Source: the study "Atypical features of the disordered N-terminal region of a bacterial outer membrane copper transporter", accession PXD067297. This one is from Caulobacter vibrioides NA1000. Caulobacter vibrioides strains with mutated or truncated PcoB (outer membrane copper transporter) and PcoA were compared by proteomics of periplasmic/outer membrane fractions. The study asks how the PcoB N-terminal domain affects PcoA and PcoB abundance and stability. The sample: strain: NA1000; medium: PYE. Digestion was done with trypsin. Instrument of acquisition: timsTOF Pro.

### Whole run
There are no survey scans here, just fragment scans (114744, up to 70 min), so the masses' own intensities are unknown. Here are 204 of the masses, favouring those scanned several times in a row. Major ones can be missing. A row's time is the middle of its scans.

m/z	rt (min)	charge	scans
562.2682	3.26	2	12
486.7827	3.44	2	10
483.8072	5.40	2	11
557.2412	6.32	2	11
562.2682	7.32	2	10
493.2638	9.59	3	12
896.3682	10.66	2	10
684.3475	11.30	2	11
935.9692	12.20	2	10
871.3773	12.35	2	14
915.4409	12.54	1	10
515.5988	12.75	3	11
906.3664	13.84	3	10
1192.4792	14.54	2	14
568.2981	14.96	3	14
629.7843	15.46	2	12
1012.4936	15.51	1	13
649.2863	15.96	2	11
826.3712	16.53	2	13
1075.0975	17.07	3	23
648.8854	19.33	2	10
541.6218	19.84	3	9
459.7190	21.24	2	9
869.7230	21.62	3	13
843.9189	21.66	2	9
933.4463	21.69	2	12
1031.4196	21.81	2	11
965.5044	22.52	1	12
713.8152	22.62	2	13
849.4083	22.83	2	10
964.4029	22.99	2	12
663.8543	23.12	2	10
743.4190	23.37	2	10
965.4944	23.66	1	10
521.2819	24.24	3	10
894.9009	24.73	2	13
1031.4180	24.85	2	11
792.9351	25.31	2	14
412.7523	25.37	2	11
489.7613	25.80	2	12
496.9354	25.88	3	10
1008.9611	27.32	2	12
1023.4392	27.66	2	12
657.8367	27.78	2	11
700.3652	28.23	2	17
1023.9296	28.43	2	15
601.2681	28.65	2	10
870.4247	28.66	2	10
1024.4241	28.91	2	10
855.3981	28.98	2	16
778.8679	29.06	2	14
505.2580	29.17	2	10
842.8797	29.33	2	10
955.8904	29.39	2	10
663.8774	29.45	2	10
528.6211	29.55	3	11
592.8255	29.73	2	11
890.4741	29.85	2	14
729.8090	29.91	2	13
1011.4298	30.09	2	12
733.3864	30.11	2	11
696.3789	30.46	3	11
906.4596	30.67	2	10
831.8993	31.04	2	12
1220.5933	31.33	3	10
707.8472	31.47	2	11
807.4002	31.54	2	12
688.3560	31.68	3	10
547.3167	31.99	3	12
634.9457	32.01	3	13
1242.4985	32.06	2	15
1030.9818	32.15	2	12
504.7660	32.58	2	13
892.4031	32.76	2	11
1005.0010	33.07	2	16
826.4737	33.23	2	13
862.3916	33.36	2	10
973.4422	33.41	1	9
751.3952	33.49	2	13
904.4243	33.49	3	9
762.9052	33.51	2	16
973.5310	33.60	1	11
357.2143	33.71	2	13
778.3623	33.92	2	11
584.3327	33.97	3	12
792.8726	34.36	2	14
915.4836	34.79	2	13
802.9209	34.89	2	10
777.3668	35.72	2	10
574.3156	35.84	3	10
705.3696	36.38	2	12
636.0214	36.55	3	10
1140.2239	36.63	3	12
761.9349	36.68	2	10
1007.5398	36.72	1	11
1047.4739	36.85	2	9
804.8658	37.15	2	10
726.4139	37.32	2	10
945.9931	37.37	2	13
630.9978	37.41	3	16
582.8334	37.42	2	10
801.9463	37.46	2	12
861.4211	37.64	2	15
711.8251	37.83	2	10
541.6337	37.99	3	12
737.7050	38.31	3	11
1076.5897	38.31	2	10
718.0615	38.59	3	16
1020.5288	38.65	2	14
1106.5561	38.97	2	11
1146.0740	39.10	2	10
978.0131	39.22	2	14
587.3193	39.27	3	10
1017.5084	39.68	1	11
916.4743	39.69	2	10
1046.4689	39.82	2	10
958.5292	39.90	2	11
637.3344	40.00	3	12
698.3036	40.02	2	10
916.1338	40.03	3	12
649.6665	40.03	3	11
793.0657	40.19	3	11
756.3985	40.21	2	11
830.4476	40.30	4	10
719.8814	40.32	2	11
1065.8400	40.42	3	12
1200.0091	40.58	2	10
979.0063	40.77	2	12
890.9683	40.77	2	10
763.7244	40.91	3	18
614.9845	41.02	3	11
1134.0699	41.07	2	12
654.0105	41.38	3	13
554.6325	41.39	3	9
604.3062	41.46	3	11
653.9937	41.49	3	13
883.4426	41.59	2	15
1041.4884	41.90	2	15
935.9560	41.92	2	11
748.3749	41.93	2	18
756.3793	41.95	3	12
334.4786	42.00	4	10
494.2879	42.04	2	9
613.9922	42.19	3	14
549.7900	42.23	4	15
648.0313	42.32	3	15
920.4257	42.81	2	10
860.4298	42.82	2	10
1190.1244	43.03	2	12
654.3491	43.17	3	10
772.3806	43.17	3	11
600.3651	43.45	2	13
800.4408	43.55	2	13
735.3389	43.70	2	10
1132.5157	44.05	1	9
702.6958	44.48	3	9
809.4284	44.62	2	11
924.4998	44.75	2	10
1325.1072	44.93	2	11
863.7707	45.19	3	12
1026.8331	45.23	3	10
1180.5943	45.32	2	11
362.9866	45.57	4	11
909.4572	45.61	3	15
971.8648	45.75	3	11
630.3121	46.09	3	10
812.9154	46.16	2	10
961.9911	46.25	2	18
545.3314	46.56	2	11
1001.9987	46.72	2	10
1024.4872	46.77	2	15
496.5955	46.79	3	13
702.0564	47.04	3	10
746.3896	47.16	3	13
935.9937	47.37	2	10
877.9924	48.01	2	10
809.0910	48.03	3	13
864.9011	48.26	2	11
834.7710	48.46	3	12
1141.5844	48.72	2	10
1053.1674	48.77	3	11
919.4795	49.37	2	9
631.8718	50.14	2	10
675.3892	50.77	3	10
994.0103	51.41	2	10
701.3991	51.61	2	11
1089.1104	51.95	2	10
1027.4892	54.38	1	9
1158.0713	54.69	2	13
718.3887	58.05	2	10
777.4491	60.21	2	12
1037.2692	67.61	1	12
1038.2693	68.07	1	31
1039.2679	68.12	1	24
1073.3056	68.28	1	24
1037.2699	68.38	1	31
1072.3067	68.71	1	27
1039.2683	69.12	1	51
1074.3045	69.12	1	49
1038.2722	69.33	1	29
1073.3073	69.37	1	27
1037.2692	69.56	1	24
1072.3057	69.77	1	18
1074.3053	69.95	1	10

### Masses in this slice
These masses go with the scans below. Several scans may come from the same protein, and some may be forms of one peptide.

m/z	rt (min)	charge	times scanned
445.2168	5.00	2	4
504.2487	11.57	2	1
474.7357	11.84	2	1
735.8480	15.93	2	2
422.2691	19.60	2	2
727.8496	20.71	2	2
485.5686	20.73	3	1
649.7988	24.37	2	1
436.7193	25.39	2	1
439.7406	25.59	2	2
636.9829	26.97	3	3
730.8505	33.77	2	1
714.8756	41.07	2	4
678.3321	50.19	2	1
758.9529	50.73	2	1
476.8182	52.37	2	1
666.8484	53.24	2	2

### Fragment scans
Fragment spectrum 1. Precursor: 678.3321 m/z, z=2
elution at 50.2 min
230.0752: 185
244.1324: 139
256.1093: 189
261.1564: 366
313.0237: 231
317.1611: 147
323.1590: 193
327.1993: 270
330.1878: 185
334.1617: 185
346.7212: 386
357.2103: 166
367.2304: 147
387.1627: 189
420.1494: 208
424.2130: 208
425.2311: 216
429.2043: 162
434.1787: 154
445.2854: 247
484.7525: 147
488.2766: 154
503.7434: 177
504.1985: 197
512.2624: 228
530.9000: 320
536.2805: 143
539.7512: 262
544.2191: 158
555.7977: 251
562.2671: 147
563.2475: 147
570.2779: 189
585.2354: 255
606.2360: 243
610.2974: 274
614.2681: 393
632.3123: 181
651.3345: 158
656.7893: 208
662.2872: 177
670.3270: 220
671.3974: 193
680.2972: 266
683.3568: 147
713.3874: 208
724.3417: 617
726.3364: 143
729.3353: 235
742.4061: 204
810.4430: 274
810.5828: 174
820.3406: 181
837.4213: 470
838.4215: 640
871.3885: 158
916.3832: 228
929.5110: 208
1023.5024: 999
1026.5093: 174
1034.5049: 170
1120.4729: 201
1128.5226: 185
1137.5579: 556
Marked peaks: y3 +GGK (261.1564), y4 +Y (424.2130), y5 +W (610.2974), y6 +N (724.3417), y7 +L (837.4213), y8 +W (1023.5024), y8++ (512.2624), y9 +N (1137.5579), b5 (632.3123), y3-NH3 (244.1324), y8-NH3++ (503.7434), b6-NH3 (729.3353)
Rank 1: AFNWLNWYGGK
How sure: 0.99
Runners-up: none

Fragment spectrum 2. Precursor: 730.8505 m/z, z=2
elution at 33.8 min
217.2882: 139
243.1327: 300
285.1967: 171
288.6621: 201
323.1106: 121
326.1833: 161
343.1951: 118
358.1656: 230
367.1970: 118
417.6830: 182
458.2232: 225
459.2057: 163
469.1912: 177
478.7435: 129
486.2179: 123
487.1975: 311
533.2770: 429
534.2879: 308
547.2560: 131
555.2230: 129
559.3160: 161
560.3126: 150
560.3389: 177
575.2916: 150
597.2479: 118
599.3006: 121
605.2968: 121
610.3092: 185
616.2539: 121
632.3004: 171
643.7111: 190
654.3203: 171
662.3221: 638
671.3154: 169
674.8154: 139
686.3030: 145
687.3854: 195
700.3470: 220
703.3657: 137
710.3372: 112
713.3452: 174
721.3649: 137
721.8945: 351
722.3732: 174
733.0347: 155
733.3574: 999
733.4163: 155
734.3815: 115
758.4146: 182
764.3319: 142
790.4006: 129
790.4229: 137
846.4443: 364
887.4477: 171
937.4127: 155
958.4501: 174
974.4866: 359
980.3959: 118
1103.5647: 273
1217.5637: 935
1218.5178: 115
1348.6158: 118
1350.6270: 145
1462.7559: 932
Marked peaks: y4 (533.2770), y5 +E (662.3221), y6 +A (733.3574), y7 +I (846.4443), y8 +Q (974.4866), y9 +E (1103.5647), b2 +IE (243.1327), b3 +D (358.1656), b4 +E (487.1975), y8-H2O++ (478.7435), b4-H2O (469.1912), b5-H2O (597.2479), b6-H2O (710.3372), int(DEQI) (486.2179)
Rank 1: IEDEQIAEWTAR
How sure: 0.99
Runners-up: none
Likely interfering peptide: IETDLEAQLAAER/2 at m/z 729.87, with b4 (459.2057), y5 (559.3160), y7 (758.4146), y8 (887.4477)

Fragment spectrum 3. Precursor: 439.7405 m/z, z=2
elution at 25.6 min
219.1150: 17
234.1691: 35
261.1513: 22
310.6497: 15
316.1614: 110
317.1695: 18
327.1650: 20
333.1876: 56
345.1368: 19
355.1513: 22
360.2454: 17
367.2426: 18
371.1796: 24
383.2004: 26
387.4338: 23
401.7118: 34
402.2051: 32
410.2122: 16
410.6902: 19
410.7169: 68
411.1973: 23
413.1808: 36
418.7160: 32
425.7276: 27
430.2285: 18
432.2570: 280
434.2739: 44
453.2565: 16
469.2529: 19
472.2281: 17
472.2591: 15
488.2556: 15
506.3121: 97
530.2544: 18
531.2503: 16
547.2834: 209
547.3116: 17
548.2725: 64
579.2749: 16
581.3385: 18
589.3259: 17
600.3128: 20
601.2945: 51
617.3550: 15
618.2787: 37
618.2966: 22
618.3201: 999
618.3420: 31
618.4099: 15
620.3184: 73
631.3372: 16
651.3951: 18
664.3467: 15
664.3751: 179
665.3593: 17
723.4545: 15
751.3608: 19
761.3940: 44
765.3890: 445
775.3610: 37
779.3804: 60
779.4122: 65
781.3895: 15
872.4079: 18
Marked peaks: y3 +SAR (333.1876), y4 +V (432.2570), y5 +D (547.2834), y6 +A (618.3201), y7 +F (765.3890), y7++ (383.2004), y3-NH3 (316.1614), y5-NH3 (530.2544), y6-H2O (600.3128), y6-NH3 (601.2945), int(FA) (219.1150)
Rank 1: LFADVSAR
How sure: 0.99
Runners-up: none

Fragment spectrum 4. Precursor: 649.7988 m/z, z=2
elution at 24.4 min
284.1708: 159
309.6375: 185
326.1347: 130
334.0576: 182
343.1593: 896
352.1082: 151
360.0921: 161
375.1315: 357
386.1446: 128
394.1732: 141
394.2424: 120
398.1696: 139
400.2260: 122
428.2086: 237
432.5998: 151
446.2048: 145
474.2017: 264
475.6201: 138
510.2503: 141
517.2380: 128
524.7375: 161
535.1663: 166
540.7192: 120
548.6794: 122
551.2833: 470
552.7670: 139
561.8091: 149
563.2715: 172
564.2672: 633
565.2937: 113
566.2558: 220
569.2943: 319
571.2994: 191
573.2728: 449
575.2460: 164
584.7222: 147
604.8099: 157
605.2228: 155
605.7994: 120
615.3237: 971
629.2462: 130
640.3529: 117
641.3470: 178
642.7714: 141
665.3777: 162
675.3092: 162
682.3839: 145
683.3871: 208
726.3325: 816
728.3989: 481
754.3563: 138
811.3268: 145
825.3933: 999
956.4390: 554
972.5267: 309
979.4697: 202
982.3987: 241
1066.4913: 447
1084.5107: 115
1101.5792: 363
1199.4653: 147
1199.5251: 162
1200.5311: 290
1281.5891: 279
Marked peaks: y5 (563.2715), y6 +Y (726.3325), y7 +V (825.3933), y8 +M (956.4390), y9 +Q (1084.5107), y10 +D (1199.5251), b3 +VDQ (343.1593), b4 +M (474.2017), b5 +V (573.2728), y9-H2O (1066.4913), b3-NH3 (326.1347), a4 (446.2048), int(DQM) (375.1315)
Rank 1: VDQMVYSVDDK
How sure: 0.99
Runners-up: none

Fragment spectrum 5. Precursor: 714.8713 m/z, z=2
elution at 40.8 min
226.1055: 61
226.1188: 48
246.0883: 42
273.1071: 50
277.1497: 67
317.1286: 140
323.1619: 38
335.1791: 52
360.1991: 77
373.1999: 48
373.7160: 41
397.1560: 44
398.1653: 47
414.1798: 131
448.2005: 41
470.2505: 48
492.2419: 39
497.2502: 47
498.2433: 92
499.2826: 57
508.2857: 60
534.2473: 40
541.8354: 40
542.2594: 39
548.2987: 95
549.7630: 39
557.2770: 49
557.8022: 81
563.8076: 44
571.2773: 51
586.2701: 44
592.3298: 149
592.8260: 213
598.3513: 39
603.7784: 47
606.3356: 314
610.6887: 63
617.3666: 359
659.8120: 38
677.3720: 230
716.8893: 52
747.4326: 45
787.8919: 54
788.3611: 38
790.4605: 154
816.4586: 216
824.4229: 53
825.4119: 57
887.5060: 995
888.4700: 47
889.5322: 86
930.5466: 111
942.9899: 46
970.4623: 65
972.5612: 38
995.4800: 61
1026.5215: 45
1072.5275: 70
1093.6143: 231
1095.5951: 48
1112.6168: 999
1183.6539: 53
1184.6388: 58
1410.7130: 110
Marked peaks: y3 +NAR (360.1991), y5 +FV (606.3356), y6 +A (677.3720), y7 +L (790.4605), y8 +P (887.5060), y9++ +Q (508.2857), y10 +P (1112.6168), y11 +A (1183.6539), y11++ (592.3298), b2 +MN (246.0883), b3 +A (317.1286), b4 +P (414.1798), y10-NH3 (1095.5951), y10-NH3++ (548.2987), b4-NH3 (397.1560), int(PQ) (226.1188), y11++ isotope (592.8260)
Rank 1: MNAPQPLAFVNAR
How sure: 0.99
Runners-up: none

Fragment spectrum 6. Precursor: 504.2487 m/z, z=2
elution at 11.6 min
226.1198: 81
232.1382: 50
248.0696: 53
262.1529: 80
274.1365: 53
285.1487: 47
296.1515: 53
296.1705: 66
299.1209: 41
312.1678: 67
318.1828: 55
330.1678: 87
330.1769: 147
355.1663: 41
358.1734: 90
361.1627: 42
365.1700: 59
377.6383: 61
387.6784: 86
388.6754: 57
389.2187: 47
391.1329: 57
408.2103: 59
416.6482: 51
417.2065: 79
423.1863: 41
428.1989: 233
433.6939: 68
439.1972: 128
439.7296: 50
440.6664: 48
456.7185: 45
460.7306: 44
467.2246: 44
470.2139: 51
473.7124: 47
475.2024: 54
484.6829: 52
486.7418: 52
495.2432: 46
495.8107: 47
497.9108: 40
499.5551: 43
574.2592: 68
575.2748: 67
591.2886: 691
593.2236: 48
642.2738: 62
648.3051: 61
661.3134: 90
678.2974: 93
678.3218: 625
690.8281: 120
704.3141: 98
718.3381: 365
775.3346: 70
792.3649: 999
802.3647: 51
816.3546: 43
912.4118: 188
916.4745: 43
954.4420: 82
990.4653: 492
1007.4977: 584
Marked peaks: y2 +GR (232.1382), y5 +PFD (591.2886), y5++ (296.1515), y6 +S (678.3218), y7 +N (792.3649), y8++ +K (460.7306), b3 +SKN (330.1769), b4 +S (417.2065), b7++ +PFD (388.6754), y5-NH3 (574.2592), y7-NH3 (775.3346), y7-H2O++ (387.6784), b3-H2O (312.1678), b8-NH3 (816.3546), precursor-H2O++ (495.2432)
Rank 1: SKNSPFDGR
How sure: 0.99
Runners-up: none

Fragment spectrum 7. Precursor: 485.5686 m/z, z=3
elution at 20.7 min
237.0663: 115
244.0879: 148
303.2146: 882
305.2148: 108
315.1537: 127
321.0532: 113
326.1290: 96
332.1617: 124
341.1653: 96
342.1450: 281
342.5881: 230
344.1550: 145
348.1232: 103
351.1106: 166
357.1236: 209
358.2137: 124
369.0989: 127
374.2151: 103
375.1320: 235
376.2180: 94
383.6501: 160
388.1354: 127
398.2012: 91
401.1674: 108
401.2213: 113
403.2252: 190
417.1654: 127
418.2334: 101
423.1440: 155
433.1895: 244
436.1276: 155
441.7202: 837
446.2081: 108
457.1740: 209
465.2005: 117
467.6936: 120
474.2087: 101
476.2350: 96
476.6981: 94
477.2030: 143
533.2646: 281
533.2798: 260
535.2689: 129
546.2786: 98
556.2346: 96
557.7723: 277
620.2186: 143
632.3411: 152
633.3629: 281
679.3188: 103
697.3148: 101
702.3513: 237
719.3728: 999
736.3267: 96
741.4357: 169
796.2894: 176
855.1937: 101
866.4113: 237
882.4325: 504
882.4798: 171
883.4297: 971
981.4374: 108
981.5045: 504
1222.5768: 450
Compared with scan 4, this peptide measures about 156.10 Da heavier. The peaks in common include that scan's b4. Moved by the same mass: scan 4's y5 to 719.3728 (y6 here), y6 to 882.4325 (y7 here), y7 to 981.5045 (y8 here).
Marked peaks: y2 +KR (303.2146), y3 +D (418.2334), y4 +D (533.2646), y5 +V (632.3411), y6 +S (719.3728), y7 +Y (882.4325), y7++ (441.7202), y8 +V (981.5045), b4 (474.2087), b6 +VY (736.3267), y3-NH3 (401.2213), y6-NH3 (702.3513), y10-H2O (1222.5768), b3-NH3 (326.1290), b4-NH3 (457.1740), b5-NH3 (556.2346), a4 (446.2081), int(DQM) (375.1320), int(SVDD) (417.1654), int(YSVD) (465.2005)
Rank 1: VDQMVYSVDDKR
How sure: 0.99
Runners-up: none

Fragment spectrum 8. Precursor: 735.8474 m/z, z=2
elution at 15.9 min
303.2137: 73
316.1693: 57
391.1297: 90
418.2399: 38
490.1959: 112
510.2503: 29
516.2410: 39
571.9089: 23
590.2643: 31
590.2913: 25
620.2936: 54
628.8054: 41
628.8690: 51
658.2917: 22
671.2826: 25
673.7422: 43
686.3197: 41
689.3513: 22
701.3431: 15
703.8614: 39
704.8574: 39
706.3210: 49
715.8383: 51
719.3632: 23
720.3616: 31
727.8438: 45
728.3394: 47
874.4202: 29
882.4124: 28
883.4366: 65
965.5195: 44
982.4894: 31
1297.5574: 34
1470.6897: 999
Relative to scan 7, this peptide measures about 16.00 Da heavier. Shared peaks include scan 7's y2, y3 and y6. Moved by the same mass: that scan's b4 to 490.1959.
Marked peaks: y2 +KR (303.2137), y3 +D (418.2399), y6 +SVD (719.3632), y10++ (628.8054), y11++ +D (686.3197), b4 (490.1959), y4-NH3 (516.2410), y10-NH3++ (620.2936), precursor (1470.6897)
Rank 1: VDQM[Oxidation]VYSVDDKR
How sure: 0.99
Runners-up: none

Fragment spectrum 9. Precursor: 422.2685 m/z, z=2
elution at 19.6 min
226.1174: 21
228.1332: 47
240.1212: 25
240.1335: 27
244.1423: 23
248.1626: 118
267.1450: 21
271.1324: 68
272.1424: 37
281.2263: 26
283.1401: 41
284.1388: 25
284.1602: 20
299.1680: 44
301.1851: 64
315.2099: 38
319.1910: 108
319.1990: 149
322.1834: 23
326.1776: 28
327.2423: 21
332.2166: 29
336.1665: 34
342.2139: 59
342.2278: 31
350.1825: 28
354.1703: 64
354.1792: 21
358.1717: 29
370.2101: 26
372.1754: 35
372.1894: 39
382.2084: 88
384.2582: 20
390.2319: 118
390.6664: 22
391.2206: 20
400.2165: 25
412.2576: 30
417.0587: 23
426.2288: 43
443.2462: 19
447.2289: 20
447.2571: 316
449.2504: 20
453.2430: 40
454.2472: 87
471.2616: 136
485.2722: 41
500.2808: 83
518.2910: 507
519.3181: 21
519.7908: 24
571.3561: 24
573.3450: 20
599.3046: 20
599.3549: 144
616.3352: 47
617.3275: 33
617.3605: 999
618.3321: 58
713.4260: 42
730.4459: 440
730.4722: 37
Marked peaks: y2 +TK (248.1626), y3 +A (319.1990), y4 +A (390.2319), y5 +G (447.2571), y6 +A (518.2910), y7 +V (617.3605), y8 +L (730.4459), y3-H2O (301.1851), y6-H2O (500.2808), y7-H2O (599.3549), y8-NH3 (713.4260), int(VAG) (228.1332)
Rank 1: ILVAGAATK
How sure: 0.99
Runners-up: none

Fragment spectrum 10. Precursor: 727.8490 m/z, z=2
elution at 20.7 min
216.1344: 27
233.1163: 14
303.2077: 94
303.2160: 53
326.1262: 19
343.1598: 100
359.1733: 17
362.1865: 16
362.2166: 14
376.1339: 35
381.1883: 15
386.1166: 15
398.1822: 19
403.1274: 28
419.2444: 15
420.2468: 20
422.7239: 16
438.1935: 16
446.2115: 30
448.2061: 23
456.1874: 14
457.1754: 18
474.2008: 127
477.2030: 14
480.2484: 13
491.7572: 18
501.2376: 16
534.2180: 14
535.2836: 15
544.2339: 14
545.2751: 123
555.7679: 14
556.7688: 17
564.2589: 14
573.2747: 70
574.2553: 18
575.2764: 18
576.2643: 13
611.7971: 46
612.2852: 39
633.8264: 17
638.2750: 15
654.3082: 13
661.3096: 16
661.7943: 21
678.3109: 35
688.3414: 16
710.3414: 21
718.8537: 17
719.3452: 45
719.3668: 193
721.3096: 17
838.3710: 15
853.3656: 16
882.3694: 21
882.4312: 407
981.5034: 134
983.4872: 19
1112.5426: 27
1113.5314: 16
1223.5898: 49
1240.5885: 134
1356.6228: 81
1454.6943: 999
Same neutral mass as scan 7, in a different charge state and at about the same time. The peaks in common include scan 7's b4, y2, y6, y7 and y8.
Marked peaks: y2 +KR (303.2160), y6 (719.3668), y7 +Y (882.4312), y8 +V (981.5034), y9 +M (1112.5426), y9++ (556.7688), y10 +Q (1240.5885), y11++ +D (678.3109), b3 +VDQ (343.1598), b4 +M (474.2008), b5 +V (573.2747), y10-NH3 (1223.5898), y10-H2O++ (611.7971), y10-NH3++ (612.2852), b4-H2O (456.1874), b4-NH3 (457.1754), a5 (545.2751), precursor-H2O++ (718.8537), precursor-NH3++ (719.3452), precursor (1454.6943), int(QMV) (359.1733)
Rank 1: VDQMVYSVDDKR
How sure: 0.99
Runners-up: none

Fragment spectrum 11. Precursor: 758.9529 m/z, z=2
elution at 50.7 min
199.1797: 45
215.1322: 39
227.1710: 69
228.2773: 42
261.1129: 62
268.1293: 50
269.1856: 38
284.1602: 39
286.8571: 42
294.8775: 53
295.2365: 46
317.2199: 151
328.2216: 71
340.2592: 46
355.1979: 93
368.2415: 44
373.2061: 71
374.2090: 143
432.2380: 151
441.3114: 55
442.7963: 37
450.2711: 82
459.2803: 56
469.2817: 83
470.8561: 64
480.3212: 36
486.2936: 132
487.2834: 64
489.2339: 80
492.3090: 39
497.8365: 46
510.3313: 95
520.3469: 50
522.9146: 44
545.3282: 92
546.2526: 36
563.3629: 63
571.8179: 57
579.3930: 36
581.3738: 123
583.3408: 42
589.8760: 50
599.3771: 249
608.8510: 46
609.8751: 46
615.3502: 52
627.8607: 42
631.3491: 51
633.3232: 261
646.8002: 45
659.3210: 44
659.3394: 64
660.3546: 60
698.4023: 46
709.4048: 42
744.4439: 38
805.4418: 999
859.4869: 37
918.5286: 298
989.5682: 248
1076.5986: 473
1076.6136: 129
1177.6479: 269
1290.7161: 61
Marked peaks: y3 +GIK (317.2199), y4 +N[Deamidated] (432.2380), y5 +I (545.3282), y7 +PY (805.4418), y8 +L (918.5286), y9 +A (989.5682), y10 +S (1076.5986), y11 +T (1177.6479), y12 +I (1290.7161), b2 +IL (227.1710), b3 +I (340.2592), b4 +T (441.3114), b6 +SA (599.3771), b5-H2O (510.3313), b6-H2O (581.3738), a2 (199.1797), int(LIT) (328.2216), int(ITSA) (373.2061), int(LPY) (374.2090), int(PYIN[Deamidated]) (489.2339), int(PYIN[Deamidated]G) (546.2526), int(PYIN[Deamidated]GI) (659.3394)
Rank 1: ILITSALPYIN[Deamidated]GIK
How sure: 0.99
Runners-up: none

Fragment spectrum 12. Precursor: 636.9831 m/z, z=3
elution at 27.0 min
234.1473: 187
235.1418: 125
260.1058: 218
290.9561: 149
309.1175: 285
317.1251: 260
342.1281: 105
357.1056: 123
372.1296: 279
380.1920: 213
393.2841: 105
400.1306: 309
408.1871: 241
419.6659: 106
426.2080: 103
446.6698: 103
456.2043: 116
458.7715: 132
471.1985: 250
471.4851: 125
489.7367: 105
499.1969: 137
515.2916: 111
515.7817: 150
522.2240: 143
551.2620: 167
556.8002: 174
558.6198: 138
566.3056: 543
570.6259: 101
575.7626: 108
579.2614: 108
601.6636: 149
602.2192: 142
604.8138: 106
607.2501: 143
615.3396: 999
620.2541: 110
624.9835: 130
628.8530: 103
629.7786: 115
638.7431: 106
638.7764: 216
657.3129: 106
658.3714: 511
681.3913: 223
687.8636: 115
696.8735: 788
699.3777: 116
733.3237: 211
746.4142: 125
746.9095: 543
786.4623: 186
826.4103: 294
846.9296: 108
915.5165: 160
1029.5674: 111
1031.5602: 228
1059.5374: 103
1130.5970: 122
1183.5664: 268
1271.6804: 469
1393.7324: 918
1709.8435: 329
Marked peaks: y2 +SK (234.1473), y6 (658.3714), y7 +K (786.4623), y10 +DAG (1029.5674), y10++ (515.2916), y11 +T (1130.5970), y12++ +V (615.3396), y13++ +Y (696.8735), y14++ +V (746.4142), y15++ +C[Carbamidomethyl] (826.4103), y11-H2O++ (556.8002), y13-H2O++ (687.8636), b4-H2O (400.1306), b5-H2O (499.1969), int(GC[Carbamidomethyl]V) (317.1251)
Rank 1: EAGC[Carbamidomethyl]VYVTDAGKPIVDSK
How sure: 0.99
Runners-up: none

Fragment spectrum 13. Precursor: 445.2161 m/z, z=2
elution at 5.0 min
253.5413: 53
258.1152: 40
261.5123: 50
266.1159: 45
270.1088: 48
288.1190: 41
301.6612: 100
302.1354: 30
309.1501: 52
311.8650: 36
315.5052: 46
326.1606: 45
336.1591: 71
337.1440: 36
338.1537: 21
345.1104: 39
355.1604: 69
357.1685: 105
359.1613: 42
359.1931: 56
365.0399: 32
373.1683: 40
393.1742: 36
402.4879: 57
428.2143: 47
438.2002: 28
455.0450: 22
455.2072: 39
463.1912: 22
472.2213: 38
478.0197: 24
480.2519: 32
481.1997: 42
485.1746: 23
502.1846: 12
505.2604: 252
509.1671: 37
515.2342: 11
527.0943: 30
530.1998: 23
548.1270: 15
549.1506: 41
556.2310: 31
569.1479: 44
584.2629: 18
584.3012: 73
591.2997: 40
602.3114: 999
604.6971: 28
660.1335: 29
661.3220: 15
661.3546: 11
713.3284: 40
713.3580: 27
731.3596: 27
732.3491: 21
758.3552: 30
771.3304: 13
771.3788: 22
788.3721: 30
Marked peaks: y5 (505.2604), y6 +P (602.3114), y6++ (301.6612), y7 +E (731.3596), y8 +G (788.3721), b3 +TGE (288.1190), y3-H2O (359.1931), y6-H2O (584.3012), y7-H2O (713.3580), b3-H2O (270.1088), int(AET) (302.1354), int(EPGA) (355.1604)
Rank 1: TGEPGAETK
How sure: 0.98
Runners-up: none

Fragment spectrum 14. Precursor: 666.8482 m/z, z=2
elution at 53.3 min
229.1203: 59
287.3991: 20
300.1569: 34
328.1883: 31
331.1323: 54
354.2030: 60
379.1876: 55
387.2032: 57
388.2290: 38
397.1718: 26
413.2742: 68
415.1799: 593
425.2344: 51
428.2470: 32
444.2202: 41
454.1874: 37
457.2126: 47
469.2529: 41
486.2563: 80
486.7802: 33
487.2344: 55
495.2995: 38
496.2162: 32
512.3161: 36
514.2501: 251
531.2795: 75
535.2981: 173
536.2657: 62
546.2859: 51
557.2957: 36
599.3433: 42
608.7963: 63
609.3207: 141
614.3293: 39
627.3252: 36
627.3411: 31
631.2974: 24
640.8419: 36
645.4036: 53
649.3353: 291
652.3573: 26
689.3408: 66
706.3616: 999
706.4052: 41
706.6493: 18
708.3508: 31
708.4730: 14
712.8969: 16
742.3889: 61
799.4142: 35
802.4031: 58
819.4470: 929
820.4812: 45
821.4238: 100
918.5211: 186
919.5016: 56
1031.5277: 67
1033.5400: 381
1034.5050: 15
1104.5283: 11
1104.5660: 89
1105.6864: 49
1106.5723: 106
Marked peaks: y3 +VNR (388.2290), y4 +F (535.2981), y5 +N (649.3353), y6 +G (706.3616), y7 +L (819.4470), y8 +V (918.5211), y9 +D (1033.5400), y10 +A (1104.5660), b2 +DL (229.1203), b3 +A (300.1569), b4 +D (415.1799), b5 +V (514.2501), b6 +L (627.3411), y6-NH3 (689.3408), b4-H2O (397.1718), b6-H2O (609.3207), a5 (486.2563), a6 (599.3433), int(DVL) (328.1883)
Rank 1: DLADVLGNFVNR
How sure: 0.99
Runners-up: none

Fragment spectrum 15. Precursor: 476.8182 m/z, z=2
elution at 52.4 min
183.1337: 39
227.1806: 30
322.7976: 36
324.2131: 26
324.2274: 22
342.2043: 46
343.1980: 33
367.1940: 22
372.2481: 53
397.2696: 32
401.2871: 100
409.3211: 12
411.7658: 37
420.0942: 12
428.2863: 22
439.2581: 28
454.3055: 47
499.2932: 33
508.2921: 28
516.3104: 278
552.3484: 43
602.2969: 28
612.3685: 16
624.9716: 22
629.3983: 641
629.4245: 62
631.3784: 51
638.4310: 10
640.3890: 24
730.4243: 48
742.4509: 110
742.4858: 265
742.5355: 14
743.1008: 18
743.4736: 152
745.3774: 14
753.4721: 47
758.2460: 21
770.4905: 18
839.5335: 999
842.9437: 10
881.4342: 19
Marked peaks: y3 +LIR (401.2871), y4 +D (516.3104), y5 +L (629.3983), y6 +L (742.4858), y7 +P (839.5335), b3 +LPL (324.2274), b5 +LD (552.3484), y4-NH3 (499.2932), y5-NH3 (612.3685), int(LLD) (342.2043), int(PLLD) (439.2581)
Rank 1: LPLLDLIR
How sure: 0.90
Runners-up: none

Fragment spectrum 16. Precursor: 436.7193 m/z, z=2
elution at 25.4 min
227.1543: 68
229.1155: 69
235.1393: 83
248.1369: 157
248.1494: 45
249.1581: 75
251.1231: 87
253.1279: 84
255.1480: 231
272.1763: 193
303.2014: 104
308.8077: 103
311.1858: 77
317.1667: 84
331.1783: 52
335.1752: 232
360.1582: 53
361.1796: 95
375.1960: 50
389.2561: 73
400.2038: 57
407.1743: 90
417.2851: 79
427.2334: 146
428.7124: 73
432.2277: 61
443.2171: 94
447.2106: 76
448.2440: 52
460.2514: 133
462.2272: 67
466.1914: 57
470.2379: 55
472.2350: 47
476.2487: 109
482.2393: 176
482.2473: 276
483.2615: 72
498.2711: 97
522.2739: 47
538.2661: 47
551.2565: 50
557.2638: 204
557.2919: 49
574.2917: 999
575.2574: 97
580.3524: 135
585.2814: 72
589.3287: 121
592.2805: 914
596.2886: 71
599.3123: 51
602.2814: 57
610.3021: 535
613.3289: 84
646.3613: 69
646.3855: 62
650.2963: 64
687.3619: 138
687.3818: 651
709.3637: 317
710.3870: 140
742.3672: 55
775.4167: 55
Marked peaks: y3 +MGK (335.1752), y4 +F (482.2393), y5 +Q (610.3021), y6 +V (709.3637), b4 (538.2661), y3-H2O (317.1667)
Rank 1: YVQFMGK
How sure: 0.90
Runners-up: none

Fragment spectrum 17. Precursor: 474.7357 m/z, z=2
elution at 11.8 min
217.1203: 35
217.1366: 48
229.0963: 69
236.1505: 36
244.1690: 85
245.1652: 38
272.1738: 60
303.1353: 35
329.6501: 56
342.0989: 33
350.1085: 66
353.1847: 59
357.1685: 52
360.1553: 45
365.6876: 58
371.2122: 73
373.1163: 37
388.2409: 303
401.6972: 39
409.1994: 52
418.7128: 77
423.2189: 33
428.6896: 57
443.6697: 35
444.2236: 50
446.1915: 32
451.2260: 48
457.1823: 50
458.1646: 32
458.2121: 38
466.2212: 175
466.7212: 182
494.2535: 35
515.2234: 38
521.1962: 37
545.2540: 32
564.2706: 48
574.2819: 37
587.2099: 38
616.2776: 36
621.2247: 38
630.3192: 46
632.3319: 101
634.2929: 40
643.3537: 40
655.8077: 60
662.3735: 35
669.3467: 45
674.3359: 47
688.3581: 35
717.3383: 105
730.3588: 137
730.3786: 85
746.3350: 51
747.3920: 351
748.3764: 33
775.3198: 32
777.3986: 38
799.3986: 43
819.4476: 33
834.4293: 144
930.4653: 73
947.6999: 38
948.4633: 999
Marked peaks: y3 +GRR (388.2409), y6 +PFD (747.3920), y7 +S (834.4293), y3-NH3 (371.2122), y5-H2O (632.3319), y6-NH3 (730.3588), y6-NH3++ (365.6876), y7-NH3++ (409.1994), precursor-NH3++ (466.2212), precursor (948.4633), int(PFD) (360.1553), precursor-NH3++ isotope (466.7212)
Rank 1: NSPFDGRR
How sure: 0.90
Runners-up: none

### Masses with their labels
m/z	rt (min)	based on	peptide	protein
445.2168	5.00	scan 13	TGEPGAETK	Dihydroorotase (A0A0H3CAV9)
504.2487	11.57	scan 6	SKNSPFDGR	Dihydroorotase (A0A0H3CAV9)
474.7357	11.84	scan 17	NSPFDGRR	Dihydroorotase (A0A0H3CAV9)
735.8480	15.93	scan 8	VDQM[Oxidation]VYSVDDKR	metG
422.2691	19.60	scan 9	ILVAGAATK	Dihydroorotase (A0A0H3CAV9)
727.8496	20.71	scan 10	VDQMVYSVDDKR	metG
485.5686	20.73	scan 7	VDQMVYSVDDKR	metG
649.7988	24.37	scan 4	VDQMVYSVDDK	metG
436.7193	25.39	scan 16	YVQFMGK	metG
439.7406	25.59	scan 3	LFADVSAR	metG
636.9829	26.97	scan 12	EAGC[Carbamidomethyl]VYVTDAGKPIVDSK	Dihydroorotase (A0A0H3CAV9)
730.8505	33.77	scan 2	IEDEQIAEWTAR	metG
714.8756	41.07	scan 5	MNAPQPLAFVNAR	Dihydroorotase (A0A0H3CAV9)
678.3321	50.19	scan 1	AFNWLNWYGGK	metG
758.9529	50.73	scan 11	ILITSALPYIN[Deamidated]GIK	metG
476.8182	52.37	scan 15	LPLLDLIR	Dihydroorotase (A0A0H3CAV9)
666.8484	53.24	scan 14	DLADVLGNFVNR	metG

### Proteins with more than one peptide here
- Scans 1, 2, 3, 4, 7, 8, 10, 11, 14 and 16: 8 peptides of Methionine--tRNA ligase (metG, B8H5U4). These scans cover residues 4-17, 121-132, 297-303, 332-342, 393-404, 430-437 and 553-564 of its 569 residues.
- Scans 5, 6, 9, 12, 13, 15 and 17: 7 peptides of Dihydroorotase (CCNA_02526, A0A0H3CAV9). These scans cover residues 1-13, 71-79, 128-136, 151-168, 352-359 and 404-413 of its 433 residues.